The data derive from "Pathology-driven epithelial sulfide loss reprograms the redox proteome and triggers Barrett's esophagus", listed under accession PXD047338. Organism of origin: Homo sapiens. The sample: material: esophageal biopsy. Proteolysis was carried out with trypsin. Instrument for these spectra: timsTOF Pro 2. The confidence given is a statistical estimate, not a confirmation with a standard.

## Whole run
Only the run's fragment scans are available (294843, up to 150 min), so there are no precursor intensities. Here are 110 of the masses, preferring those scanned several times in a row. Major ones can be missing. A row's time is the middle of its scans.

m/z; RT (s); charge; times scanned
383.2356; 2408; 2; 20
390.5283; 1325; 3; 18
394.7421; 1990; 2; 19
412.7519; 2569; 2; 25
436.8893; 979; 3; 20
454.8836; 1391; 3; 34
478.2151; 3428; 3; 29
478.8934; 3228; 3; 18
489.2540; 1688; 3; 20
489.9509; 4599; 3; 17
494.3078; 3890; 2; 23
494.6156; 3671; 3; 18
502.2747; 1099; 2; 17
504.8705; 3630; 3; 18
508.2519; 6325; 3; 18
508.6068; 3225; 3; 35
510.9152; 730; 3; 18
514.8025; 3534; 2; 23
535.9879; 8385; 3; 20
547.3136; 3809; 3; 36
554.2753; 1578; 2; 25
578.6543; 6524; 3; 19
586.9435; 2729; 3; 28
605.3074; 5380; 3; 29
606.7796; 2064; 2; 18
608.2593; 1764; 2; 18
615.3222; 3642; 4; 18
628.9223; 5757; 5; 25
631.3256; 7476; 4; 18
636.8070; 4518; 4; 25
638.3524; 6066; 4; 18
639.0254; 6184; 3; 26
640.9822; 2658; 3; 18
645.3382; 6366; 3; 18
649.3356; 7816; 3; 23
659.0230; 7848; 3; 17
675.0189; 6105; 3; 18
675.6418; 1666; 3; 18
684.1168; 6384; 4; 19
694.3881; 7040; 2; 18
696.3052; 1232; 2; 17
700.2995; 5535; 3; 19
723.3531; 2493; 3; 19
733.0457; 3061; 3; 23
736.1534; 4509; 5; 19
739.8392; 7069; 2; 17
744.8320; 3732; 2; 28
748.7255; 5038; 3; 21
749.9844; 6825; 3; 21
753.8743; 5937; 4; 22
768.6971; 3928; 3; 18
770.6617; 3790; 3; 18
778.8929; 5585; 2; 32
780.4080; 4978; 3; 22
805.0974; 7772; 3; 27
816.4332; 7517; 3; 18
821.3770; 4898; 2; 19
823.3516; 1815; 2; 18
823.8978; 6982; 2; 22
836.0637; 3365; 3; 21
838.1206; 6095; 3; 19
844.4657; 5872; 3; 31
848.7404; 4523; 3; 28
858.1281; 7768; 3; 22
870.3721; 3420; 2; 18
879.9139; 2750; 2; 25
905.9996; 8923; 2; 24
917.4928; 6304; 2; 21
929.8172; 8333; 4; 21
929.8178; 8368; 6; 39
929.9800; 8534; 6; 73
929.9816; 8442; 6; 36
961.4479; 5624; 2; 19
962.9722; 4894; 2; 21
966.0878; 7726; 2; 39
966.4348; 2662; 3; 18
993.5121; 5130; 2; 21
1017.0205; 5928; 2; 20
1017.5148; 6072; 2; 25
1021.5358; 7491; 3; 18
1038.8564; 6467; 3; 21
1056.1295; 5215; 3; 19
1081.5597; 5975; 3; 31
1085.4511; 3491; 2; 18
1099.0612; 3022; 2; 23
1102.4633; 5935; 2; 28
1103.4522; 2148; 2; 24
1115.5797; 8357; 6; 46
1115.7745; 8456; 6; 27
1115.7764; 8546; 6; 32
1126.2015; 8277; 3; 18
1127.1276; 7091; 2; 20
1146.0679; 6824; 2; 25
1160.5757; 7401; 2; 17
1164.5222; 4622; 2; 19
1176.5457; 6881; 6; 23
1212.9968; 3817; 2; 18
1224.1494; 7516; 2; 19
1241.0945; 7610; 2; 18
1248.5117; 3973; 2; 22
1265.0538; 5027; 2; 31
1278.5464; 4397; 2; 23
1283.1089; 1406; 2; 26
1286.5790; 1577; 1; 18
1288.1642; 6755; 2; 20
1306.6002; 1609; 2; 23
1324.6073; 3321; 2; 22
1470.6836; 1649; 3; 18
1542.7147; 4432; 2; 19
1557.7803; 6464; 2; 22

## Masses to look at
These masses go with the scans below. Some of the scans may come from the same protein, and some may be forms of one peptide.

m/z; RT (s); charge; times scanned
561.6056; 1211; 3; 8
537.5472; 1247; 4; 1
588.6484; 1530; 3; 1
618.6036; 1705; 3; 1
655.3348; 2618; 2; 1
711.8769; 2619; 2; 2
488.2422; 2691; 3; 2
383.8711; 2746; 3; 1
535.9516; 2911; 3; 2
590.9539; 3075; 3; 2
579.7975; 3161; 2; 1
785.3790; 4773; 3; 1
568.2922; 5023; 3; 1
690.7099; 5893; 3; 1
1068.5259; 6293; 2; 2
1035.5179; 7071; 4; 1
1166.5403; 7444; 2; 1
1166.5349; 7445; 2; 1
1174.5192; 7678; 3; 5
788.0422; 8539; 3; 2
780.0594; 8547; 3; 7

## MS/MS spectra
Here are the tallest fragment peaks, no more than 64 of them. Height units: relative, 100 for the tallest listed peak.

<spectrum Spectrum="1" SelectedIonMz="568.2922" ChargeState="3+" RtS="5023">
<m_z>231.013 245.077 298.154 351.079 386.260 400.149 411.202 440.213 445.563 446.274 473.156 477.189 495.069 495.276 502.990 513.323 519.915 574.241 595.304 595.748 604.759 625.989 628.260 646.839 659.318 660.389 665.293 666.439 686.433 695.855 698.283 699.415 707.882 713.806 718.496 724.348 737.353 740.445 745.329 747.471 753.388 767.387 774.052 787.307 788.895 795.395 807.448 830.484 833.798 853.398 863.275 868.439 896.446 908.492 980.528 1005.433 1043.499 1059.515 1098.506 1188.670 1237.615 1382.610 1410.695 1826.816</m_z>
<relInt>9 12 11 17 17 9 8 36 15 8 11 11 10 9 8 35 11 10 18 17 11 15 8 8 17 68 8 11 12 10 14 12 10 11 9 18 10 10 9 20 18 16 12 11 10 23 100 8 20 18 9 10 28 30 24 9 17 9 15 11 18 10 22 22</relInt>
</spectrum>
Hits:
- RHPGFEATFFQLPR (90%)
Ion assignments: y4 at 513.323, y5 at 660.389, y6 at 807.448, y7 at 908.492, b5 at 595.304, b5^2 at 298.154, b6 at 724.348, b7 at 795.395, b8 at 896.446, b9 at 1043.499, y10-18 at 1237.615, b8-17^2 at 440.213, a7 at 767.387, a8 at 868.439

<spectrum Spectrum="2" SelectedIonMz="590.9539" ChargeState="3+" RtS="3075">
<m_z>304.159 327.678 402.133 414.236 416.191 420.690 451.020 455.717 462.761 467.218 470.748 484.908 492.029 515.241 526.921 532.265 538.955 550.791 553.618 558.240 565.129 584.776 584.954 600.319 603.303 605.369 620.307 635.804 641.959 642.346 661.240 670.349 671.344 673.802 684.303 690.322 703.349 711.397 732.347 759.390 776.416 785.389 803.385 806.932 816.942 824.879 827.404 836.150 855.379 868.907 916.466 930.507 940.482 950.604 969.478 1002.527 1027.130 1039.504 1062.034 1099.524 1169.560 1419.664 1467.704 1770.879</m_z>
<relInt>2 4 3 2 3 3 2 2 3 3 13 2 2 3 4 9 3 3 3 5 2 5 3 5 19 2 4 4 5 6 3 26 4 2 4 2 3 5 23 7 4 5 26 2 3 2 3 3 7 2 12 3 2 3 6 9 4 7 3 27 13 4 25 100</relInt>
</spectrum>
Hits:
- DKRNPDELAEALDER (90%)
Ion assignments: y2 at 304.159, y4 at 532.265, y5 at 603.303, y6 at 732.347, y7 at 803.385, y8 at 916.466, b7 at 855.379, b9 at 1039.504, b10^2 at 584.776, b11^2 at 620.307, b13 at 1467.704, y4-17 at 515.241, y7-18 at 785.389, precursor-18^3 at 584.954

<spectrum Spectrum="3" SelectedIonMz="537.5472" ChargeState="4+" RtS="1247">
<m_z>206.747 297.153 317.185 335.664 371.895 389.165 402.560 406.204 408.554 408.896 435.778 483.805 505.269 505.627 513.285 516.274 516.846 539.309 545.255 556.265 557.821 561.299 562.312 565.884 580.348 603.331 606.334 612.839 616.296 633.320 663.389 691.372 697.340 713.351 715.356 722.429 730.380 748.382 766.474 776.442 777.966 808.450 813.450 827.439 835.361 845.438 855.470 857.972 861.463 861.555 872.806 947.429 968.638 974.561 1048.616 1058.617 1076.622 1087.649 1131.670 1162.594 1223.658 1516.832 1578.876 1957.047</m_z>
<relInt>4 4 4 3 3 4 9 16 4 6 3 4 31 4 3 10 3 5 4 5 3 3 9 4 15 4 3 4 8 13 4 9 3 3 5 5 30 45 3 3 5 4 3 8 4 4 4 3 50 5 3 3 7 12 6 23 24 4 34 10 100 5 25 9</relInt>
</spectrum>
Hits:
- TKRPAPARPTM[Oxidation]PPPQVSGSR (90%)
Ion assignments: y4 at 406.204, y5 at 505.269, y6 at 633.320, y7 at 730.380, y8 at 827.439, b7 at 722.429, b10 at 1076.622, b11 at 1223.658, b11^3 at 408.554, y6-17 at 616.296, y7-17 at 713.351, b10-18 at 1058.617, b11-18^2 at 603.331, b15-64 at 1578.876, PQVSGS internal at 556.265

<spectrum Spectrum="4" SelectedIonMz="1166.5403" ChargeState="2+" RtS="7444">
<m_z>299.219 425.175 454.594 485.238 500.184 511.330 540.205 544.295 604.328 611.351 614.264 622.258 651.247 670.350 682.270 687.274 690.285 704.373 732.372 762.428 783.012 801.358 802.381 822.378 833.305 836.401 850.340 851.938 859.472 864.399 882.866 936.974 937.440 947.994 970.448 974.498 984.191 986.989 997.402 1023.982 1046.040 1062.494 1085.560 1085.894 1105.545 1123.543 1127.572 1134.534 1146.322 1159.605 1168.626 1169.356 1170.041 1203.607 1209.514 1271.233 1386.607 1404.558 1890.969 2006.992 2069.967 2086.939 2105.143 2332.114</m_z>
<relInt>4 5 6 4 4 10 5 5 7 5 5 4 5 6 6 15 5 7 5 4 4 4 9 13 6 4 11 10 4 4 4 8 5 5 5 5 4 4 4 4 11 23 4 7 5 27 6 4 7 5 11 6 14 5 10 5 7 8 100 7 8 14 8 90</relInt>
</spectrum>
Hits:
- NFYDFYLVM[Oxidation]PFM[Oxidation]QTDLQK (90%)
Ion assignments: y5 at 604.328, y9 at 1123.543, b3 at 425.175, b4 at 540.205, b5 at 687.274, b6 at 850.340, b8 at 1062.494, b9 at 1209.514, y9-18 at 1105.545, b6-17 at 833.305, precursor-64^2 at 1134.534

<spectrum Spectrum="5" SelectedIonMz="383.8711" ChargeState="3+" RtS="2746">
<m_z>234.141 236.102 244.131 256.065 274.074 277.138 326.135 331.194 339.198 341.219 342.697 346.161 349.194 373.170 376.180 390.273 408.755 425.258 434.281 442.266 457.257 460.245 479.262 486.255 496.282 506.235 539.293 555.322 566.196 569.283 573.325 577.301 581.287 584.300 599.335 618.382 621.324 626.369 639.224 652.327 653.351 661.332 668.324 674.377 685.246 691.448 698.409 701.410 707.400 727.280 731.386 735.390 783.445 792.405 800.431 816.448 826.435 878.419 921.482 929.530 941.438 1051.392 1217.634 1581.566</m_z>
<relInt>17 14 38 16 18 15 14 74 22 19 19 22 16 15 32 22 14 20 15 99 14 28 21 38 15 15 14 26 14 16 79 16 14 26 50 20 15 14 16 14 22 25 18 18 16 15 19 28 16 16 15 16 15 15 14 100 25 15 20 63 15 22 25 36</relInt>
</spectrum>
Hits:
- GYLDKLEPSK (90%)
Ion assignments: y2 at 234.141, y3 at 331.194, y4 at 460.245, y5 at 573.325, y6 at 701.410, y7 at 816.448, y8 at 929.530, b5 at 577.301, y5-18 at 555.322, y6-17^2 at 342.697, DKLE internal at 486.255

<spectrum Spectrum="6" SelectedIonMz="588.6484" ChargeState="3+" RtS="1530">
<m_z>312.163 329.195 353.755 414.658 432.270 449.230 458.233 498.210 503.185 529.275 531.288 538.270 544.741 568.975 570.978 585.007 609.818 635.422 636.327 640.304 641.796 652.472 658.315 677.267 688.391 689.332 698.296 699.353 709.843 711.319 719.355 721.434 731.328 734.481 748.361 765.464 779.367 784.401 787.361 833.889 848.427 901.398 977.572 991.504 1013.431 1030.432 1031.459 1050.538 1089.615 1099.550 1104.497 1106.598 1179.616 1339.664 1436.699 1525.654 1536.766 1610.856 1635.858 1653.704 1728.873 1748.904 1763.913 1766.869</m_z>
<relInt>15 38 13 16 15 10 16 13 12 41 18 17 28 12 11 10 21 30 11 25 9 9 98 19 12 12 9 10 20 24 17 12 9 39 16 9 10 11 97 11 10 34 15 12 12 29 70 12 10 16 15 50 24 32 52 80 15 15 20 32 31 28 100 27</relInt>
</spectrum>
Hits:
- KKAPPLVENEEAEPGR (99%)
Ion assignments: y3 at 329.195, y4 at 458.233, y5 at 529.275, y6 at 658.315, y7 at 787.361, y8 at 901.398, y9 at 1030.432, y12 at 1339.664, y13 at 1436.699, y15 at 1635.858, b6 at 635.422, b7 at 734.481, b8^2 at 432.270, b9 at 977.572, y3-17 at 312.163, y6-18 at 640.304, y9-17 at 1013.431, y13-18^2 at 709.843, b10-17 at 1089.615, b11-17^2 at 609.818

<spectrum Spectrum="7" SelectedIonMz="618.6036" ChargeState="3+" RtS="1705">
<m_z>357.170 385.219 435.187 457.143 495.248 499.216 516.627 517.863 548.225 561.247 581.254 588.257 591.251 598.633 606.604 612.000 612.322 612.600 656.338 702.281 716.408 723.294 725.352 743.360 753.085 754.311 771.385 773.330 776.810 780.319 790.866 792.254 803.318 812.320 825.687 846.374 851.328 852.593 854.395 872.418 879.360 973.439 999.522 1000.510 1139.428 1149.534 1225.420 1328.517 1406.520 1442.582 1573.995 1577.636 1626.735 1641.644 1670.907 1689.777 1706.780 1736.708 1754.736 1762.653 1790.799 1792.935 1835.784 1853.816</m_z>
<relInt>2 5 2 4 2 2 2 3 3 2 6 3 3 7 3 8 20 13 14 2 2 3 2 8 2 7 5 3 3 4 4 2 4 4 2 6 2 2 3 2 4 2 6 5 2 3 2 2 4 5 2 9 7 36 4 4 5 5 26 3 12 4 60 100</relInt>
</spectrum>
Hits: no confident match

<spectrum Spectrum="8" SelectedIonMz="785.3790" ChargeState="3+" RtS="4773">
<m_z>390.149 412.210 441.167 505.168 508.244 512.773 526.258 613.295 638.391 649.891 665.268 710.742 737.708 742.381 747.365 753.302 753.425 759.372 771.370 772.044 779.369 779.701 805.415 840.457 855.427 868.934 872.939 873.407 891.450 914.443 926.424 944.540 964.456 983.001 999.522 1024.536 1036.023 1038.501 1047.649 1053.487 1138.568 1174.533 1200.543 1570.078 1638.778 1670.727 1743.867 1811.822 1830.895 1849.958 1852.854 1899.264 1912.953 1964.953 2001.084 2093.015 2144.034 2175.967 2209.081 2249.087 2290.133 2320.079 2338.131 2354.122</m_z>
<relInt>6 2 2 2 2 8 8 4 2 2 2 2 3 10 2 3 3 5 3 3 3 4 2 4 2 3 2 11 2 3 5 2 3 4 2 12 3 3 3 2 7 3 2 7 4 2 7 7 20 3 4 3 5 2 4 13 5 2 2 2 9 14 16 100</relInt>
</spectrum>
Hits:
- NM[Oxidation]QDLVEDLKNKYEDEINK (90%)
Ion assignments: y6 at 747.365, y8 at 1038.501, y14^2 at 868.934, y15 at 1849.958, y16 at 1964.953, y16^2 at 983.001, y17 at 2093.015, b3 at 390.149, b4 at 505.168, b15^2 at 926.424, b10-64 at 1138.568, precursor-18^3 at 779.369, precursor-17^3 at 779.701, precursor at 2354.122
Likely interfering peptide: GGPGSAVSPYPTFNPSSDVAALHK, 3+, precursor 786.06. Ions: b7 at 526.258, b8 at 613.295, y7 at 753.425, y8 at 840.457, b10 at 873.407, y10 at 1024.536, y16 at 1743.867, y17 at 1830.895

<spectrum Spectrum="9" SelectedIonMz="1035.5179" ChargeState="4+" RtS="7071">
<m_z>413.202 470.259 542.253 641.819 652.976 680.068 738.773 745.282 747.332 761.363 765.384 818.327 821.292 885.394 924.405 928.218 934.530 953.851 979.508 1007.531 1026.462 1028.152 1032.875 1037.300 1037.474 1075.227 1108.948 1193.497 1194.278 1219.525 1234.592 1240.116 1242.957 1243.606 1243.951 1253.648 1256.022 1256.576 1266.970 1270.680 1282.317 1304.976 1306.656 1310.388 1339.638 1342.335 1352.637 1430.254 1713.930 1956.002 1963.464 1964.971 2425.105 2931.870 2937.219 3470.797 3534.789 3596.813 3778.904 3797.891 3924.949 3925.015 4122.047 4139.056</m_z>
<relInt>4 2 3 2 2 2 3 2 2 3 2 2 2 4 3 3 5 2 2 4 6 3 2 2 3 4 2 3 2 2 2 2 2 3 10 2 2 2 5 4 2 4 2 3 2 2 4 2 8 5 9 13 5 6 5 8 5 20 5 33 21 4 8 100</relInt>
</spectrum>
Hits:
- NVQAEEM[Oxidation]VEFSSGLKGM[Oxidation]SLNLEPDNVGVVVFGNDKLIK (90%)
Ion assignments: y8 at 934.530, y16 at 1713.930, y27^2 at 1430.254, y27^3 at 953.851, y34^3 at 1242.957, y35 at 3797.891, y36^2 at 1963.464, y37^3 at 1342.335, b5 at 542.253, b7 at 818.327, b10 at 1193.497, b19-18^2 at 1026.462, precursor at 4139.056

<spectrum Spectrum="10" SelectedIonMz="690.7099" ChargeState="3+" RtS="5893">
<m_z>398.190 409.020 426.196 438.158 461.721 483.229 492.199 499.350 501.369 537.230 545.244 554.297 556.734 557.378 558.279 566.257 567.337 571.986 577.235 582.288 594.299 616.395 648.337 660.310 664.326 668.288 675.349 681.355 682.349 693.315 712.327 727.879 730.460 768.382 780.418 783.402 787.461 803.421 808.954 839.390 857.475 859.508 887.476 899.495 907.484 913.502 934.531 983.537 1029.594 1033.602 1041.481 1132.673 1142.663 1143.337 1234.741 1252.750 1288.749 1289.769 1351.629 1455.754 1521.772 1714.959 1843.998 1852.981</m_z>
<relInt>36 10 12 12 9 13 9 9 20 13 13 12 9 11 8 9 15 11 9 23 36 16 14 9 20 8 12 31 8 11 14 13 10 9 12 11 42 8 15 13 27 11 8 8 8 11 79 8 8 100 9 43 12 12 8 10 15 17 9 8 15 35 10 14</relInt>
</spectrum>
Hits:
- NLEPDNVGVVVFGNDKLIK (99%)
Ion assignments: y4 at 501.369, y5 at 616.395, y6 at 730.460, y7 at 787.461, y8 at 934.531, y9 at 1033.602, y10 at 1132.673, y12 at 1288.749, y15^2 at 808.954, y16^2 at 857.475, y16^3 at 571.986, b8 at 839.390, y17-17^2 at 913.502, PDNV internal at 426.196, PDNVGV internal at 582.288

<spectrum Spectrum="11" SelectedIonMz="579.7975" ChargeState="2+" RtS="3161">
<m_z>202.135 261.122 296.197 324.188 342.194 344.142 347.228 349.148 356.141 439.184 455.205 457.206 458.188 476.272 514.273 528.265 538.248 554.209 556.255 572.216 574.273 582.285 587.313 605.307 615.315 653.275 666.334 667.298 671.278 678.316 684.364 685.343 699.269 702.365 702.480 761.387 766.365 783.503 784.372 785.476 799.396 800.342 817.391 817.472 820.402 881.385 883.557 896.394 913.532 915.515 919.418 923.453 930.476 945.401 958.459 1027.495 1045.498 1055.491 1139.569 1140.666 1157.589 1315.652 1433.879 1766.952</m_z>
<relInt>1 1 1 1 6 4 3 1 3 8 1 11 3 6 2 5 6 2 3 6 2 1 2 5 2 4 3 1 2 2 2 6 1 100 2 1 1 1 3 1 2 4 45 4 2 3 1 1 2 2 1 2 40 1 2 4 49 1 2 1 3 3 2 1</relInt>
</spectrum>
Hits:
- IDIDPEETVK (99%)
Ion assignments: y3 at 347.228, y4 at 476.272, y5 at 605.307, y6 at 702.365, y7 at 817.391, y8 at 930.476, y9 at 1045.498, y6-17 at 685.343, y9-18 at 1027.495, b3-18 at 324.188, DID internal at 344.142

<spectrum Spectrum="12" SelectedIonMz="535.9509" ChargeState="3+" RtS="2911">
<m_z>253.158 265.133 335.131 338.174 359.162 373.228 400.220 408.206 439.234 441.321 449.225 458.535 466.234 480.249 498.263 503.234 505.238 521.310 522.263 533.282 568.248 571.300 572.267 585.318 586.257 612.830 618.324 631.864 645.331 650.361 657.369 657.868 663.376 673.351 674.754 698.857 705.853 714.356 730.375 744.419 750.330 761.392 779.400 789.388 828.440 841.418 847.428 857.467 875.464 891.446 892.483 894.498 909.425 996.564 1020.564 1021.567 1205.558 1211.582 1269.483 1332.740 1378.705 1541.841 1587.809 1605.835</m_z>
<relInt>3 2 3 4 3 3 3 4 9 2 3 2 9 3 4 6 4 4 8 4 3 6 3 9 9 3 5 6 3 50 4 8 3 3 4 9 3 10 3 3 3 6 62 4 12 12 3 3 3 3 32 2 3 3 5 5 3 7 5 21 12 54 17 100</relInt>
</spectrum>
Hits:
- QVAGT[Dehydrated]M[Oxidation]KLELAQYR (75%)
Ion assignments: y2 at 338.174, y3 at 466.234, y5 at 650.361, y6 at 779.400, y7 at 892.483, y8 at 1020.564, y12 at 1378.705, b5 at 439.234, b6 at 586.257, b7 at 714.356, y6-18 at 761.392, y7-17 at 875.464, y11-18^2 at 645.331, y13-18^2 at 730.375, b6-64 at 522.263, b6-18 at 568.248, precursor at 1605.835, y8 M+1 at 1021.567

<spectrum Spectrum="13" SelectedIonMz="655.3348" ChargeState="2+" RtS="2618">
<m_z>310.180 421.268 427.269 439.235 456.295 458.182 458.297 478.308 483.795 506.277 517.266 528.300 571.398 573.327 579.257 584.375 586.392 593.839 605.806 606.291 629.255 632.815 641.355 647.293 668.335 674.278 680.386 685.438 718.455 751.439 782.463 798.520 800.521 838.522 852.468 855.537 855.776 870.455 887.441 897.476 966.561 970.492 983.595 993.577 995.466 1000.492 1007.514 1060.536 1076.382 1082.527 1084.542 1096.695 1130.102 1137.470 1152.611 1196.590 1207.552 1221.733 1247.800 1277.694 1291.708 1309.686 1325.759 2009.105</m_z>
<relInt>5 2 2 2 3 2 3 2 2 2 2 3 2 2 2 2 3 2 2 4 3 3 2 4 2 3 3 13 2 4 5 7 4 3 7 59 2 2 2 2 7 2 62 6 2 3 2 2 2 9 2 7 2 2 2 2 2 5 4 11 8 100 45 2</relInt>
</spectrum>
Hits:
- LNDDTALKEYK (65%)
Ion assignments: y2 at 310.180, y5 at 680.386, y6 at 751.439, y7 at 852.468, y9 at 1082.527, y10 at 1196.590, b4 at 458.182, b9 at 1000.492

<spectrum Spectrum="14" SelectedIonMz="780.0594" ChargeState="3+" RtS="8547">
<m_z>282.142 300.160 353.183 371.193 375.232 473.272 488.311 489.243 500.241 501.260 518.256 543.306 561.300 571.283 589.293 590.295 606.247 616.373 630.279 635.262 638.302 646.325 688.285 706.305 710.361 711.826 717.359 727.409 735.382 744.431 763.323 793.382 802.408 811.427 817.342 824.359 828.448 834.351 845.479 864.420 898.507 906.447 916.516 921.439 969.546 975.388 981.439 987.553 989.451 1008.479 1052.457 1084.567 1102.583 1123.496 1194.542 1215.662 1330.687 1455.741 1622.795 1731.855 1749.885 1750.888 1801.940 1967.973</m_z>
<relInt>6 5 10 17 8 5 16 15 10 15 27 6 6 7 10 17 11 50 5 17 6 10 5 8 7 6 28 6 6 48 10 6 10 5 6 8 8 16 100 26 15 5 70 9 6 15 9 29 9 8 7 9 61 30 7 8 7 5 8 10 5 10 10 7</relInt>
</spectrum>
Hits:
- EVAAFAQFGSDLDAATQQLLSR (99%)
Ion assignments: y3 at 375.232, y4 at 488.311, y5 at 616.373, y6 at 744.431, y7 at 845.479, y8 at 916.516, y9 at 987.553, y10 at 1102.583, y11 at 1215.662, y12 at 1330.687, y16 at 1749.885, y18 at 1967.973, b4 at 371.193, b5 at 518.256, b6 at 589.293, b7 at 717.359, b8 at 864.420, b9 at 921.439, b10 at 1008.479, b11 at 1123.496, y6-17 at 727.409, y7-17 at 828.448, y8-18 at 898.507, y9-18 at 969.546, y10-18 at 1084.567, y15-18^2 at 802.408, y16-18 at 1731.855, b3-18 at 282.142, b4-18 at 353.183, b5-18 at 500.241, b6-18 at 571.283, a6 at 561.300, y16 M+1 at 1750.888

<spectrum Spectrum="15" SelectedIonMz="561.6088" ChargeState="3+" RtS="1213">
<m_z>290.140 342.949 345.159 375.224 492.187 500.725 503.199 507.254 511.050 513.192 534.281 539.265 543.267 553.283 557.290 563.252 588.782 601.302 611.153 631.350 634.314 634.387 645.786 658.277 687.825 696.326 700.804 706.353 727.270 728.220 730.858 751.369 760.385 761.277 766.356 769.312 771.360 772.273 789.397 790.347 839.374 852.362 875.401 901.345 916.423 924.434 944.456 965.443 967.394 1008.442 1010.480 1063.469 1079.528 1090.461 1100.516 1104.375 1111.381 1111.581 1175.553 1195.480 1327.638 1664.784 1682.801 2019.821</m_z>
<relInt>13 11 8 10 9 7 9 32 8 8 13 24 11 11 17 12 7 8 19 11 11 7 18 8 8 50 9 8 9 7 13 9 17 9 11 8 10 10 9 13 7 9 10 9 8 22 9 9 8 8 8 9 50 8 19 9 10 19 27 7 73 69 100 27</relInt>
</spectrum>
Hits: none found

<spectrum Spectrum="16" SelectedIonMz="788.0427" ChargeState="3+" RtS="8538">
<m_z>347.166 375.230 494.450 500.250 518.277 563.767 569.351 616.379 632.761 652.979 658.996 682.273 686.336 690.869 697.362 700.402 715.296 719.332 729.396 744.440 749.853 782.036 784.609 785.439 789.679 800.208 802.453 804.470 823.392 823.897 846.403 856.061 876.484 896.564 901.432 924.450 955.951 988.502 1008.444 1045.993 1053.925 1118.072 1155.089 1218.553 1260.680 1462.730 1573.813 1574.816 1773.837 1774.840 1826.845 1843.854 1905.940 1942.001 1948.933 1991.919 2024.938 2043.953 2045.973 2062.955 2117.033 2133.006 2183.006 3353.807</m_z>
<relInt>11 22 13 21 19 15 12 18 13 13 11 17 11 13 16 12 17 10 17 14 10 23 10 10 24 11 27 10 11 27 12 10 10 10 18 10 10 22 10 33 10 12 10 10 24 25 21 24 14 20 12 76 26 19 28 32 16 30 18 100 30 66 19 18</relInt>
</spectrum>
Hits:
- EVAAFAQFGSDLDAATQQLLSR plus an aluminium ion in place of three protons (+23.958 Da), site not determined (40%)
Ion assignments: y3 at 375.230, y5 at 616.379, y6 at 744.440, y10^2 at 563.767, y14^2 at 749.853, y15^2 at 823.392, y16 at 1773.837, y18 at 1991.919, y19 at 2062.955, y17-18 at 1826.845, y19-17 at 2045.973, b5-18 at 500.250, b8-18 at 846.403, b12-18 at 1218.553, precursor-18^3 at 782.036, y16 M+1 at 1774.840

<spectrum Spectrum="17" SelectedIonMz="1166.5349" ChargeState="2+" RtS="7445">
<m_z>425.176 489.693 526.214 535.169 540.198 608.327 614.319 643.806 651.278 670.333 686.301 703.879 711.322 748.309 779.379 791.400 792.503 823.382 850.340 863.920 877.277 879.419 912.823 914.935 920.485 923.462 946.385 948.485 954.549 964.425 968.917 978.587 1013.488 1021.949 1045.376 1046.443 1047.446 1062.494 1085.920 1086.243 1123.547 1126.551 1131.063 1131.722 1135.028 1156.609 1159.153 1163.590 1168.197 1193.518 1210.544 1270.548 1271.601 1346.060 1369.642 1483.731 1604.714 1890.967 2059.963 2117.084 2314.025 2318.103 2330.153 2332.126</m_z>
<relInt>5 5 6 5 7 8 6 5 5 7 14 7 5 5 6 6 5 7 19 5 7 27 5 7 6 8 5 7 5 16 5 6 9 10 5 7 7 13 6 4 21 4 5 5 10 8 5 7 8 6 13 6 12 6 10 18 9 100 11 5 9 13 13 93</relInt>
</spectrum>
The same precursor as scan 4 and at about the same time. Recurring here: that scan's b3, b6, b8 and y9.
Hits:
- NFYDFYLVM[Oxidation]PFM[Oxidation]QTDLQK (90%)
Ion assignments: y7 at 879.419, y9 at 1123.547, y11 at 1369.642, b3 at 425.176, b6 at 850.340, b8 at 1062.494, b7-17 at 946.385

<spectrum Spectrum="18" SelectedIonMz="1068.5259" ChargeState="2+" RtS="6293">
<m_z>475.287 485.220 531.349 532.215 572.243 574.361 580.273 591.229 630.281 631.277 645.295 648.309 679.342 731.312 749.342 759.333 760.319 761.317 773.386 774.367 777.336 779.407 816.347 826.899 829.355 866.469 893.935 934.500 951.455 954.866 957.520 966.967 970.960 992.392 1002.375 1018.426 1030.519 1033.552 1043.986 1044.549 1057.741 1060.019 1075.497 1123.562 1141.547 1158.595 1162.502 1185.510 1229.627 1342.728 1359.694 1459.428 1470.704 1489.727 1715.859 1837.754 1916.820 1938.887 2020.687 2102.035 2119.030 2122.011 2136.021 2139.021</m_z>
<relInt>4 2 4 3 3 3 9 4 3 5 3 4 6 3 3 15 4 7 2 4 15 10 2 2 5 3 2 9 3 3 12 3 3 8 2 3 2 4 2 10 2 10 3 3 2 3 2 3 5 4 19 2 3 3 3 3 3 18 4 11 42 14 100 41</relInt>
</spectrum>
Hits:
- GM[Dioxidation]SLNLEPDNVGVVVFGNDK (35%)
Ion assignments: y5 at 580.273, y6 at 679.342, y9 at 934.500, y13 at 1359.694, y16 at 1715.859, b6 at 648.309, b6-17 at 631.277, b7-18 at 759.333, b7-17 at 760.319, b11-17 at 1185.510, precursor at 2136.021

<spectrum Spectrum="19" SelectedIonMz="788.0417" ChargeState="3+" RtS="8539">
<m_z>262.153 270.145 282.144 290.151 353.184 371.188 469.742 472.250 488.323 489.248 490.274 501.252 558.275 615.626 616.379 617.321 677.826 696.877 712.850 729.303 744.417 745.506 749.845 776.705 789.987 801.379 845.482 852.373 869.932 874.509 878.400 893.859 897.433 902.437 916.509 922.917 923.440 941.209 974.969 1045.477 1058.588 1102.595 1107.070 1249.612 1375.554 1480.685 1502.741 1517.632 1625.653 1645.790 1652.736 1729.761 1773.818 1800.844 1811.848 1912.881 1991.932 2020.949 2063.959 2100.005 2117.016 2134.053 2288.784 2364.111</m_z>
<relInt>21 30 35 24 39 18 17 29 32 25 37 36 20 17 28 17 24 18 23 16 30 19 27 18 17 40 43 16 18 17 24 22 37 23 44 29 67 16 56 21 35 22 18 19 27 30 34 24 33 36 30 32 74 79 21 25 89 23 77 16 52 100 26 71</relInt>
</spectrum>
Relative to scan 14, the neutral mass is about 23.95 Da heavier. Shared peaks include that scan's b4, y4, y5, y7, y8 and y10. Shifted by that mass: scan 14's y16 to 1773.818, y18 to 1991.932.
Hits:
- EVAAFAQFGSDLDAATQQLLSR with an aluminium ion in place of three protons (+23.958 Da) (unlocalised) (90%)
Ion assignments: y2 at 262.153, y4 at 488.323, y5 at 616.379, y7 at 845.482, y8 at 916.509, y10 at 1102.595, y12^2 at 677.826, y14^2 at 749.845, y15 at 1645.790, y16 at 1773.818, y18 at 1991.932, y20 at 2134.053, b4 at 371.188, b13 at 1375.554, b15 at 1517.632, y14-18 at 1480.685, y16-18^2 at 878.400, y20-17 at 2117.016, b3-18 at 282.144, b4-18 at 353.184, b17-17 at 1729.761, AAF internal at 290.151

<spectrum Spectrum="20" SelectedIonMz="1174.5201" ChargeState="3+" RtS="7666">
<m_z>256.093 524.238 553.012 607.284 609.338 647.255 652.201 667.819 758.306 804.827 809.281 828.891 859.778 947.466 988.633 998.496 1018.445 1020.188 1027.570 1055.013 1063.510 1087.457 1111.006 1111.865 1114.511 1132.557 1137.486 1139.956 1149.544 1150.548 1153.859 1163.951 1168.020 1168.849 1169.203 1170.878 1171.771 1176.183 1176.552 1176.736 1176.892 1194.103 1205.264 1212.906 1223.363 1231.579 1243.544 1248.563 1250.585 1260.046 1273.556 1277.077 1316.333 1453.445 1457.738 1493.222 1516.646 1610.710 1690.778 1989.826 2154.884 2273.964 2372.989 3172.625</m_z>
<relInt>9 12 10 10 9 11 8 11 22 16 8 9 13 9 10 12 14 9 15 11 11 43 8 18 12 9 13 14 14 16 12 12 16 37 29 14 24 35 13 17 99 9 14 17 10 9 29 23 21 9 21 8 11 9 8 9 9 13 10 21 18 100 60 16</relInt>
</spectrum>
Hits: none found

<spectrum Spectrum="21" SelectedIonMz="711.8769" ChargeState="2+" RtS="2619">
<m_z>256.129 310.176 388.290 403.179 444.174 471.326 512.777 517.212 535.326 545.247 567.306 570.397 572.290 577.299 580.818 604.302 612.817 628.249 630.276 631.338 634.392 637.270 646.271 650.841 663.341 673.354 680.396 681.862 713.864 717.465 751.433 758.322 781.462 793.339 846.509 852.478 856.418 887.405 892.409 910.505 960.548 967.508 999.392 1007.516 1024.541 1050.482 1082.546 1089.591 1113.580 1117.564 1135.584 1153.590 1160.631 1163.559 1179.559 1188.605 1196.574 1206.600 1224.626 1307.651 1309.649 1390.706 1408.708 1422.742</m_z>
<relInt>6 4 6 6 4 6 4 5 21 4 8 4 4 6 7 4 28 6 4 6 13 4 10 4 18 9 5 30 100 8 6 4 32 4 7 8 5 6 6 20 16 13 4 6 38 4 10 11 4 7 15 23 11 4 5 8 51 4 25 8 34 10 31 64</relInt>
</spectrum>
Hits:
- ILNDDTALKEYK (99%)
Ion assignments: y2 at 310.176, y4 at 567.306, y5 at 680.396, y6 at 751.433, y7 at 852.478, y8 at 967.508, y9 at 1082.546, y10 at 1196.574, y11 at 1309.649, b10 at 1113.580, y10-17 at 1179.559, precursor at 1422.742

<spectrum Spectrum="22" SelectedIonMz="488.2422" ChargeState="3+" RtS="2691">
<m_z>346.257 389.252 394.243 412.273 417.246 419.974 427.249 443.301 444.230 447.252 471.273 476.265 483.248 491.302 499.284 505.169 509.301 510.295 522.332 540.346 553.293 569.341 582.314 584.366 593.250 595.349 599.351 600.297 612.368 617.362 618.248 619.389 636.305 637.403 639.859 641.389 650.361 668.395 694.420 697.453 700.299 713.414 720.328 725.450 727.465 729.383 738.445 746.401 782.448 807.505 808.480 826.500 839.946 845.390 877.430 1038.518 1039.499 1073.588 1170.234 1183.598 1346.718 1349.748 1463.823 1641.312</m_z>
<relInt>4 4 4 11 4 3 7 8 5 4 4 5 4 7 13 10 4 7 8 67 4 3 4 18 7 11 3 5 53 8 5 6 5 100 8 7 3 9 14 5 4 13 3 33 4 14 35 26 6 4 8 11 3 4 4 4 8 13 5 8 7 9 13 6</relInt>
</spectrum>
Hits:
- NM[Oxidation]QDLVEDLKNK (90%)
Ion assignments: y3 at 389.252, y5 at 617.362, y6 at 746.401, y9 at 1073.588, b4 at 505.169, b5 at 618.248, y5-18 at 599.351, y6-17 at 729.383, y8-17^2 at 471.273, b6-17 at 700.299
Likely interfering peptide: GKLEAIITPPPAKK, 3+, precursor 488.30. Ions: b5 at 499.284, y5 at 540.346, b6 at 612.368, y6 at 637.403, b7 at 725.450, y7 at 738.445, b8 at 826.500

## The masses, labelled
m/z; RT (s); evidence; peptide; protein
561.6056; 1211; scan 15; unassigned; -
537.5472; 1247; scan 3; TKRPAPARPTM[Oxidation]PPPQVSGSR; SH3BP1
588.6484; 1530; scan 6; KKAPPLVENEEAEPGR; GIPC1
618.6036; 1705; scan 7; unassigned; -
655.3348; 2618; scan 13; LNDDTALKEYK (uncertain); RAD23B, if the peptide is right
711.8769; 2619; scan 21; ILNDDTALKEYK; RAD23B
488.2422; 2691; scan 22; NM[Oxidation]QDLVEDLKNK; KRT6C (or a close relative), a contaminant
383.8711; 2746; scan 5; GYLDKLEPSK; ATP5F1A
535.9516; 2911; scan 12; QVAGT[Dehydrated]M[Oxidation]KLELAQYR (uncertain); ATP5F1A, if the peptide is right
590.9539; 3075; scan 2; DKRNPDELAEALDER; GIPC1
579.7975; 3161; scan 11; IDIDPEETVK; RAD23B
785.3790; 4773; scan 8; NM[Oxidation]QDLVEDLKNKYEDEINK; KRT6C (or a close relative), a contaminant
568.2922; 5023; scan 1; RHPGFEATFFQLPR; ST14
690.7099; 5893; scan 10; NLEPDNVGVVVFGNDKLIK; ATP5F1A
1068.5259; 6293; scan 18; GM[Dioxidation]SLNLEPDNVGVVVFGNDK (only a guess); ATP5F1A, if the peptide is right
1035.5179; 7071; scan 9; NVQAEEM[Oxidation]VEFSSGLKGM[Oxidation]SLNLEPDNVGVVVFGNDKLIK; ATP5F1A
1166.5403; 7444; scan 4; NFYDFYLVM[Oxidation]PFM[Oxidation]QTDLQK; MAPK13
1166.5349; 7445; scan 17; NFYDFYLVM[Oxidation]PFM[Oxidation]QTDLQK; MAPK13
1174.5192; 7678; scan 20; unassigned; -
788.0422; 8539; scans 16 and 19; EVAAFAQFGSDLDAATQQLLSR with an aluminium ion in place of three protons (+23.958 Da); the site is not settled; ATP5F1A
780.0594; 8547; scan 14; EVAAFAQFGSDLDAATQQLLSR; ATP5F1A

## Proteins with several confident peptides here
- Scans 2 and 6: 2 peptides of PDZ domain-containing protein GIPC1 (GIPC1, O14908). These scans cover residues 9-24 and 293-307 of its 333 residues.
- Scans 5, 9, 10, 14 and 19: 4 peptides of ATP synthase F(1) complex subunit alpha, mitochondrial (ATP5F1A, P25705). These scans cover residues 89-126, 442-463 and 494-503 of its 553 residues. Scans 12, 16 and 18 may belong here too.
- Scans 8 and 22: 2 peptides of Keratin, type II cytoskeletal 6C (KRT6C, P48668), a common contaminant. These scans cover residues 241-259 of its 564 residues. Each could also come from a close relative.
- Scans 11 and 21: 2 peptides of UV excision repair protein RAD23 homolog B (RAD23B, P54727). These scans cover residues 15-24 and 52-63 of its 409 residues. Scan 13 may belong here too.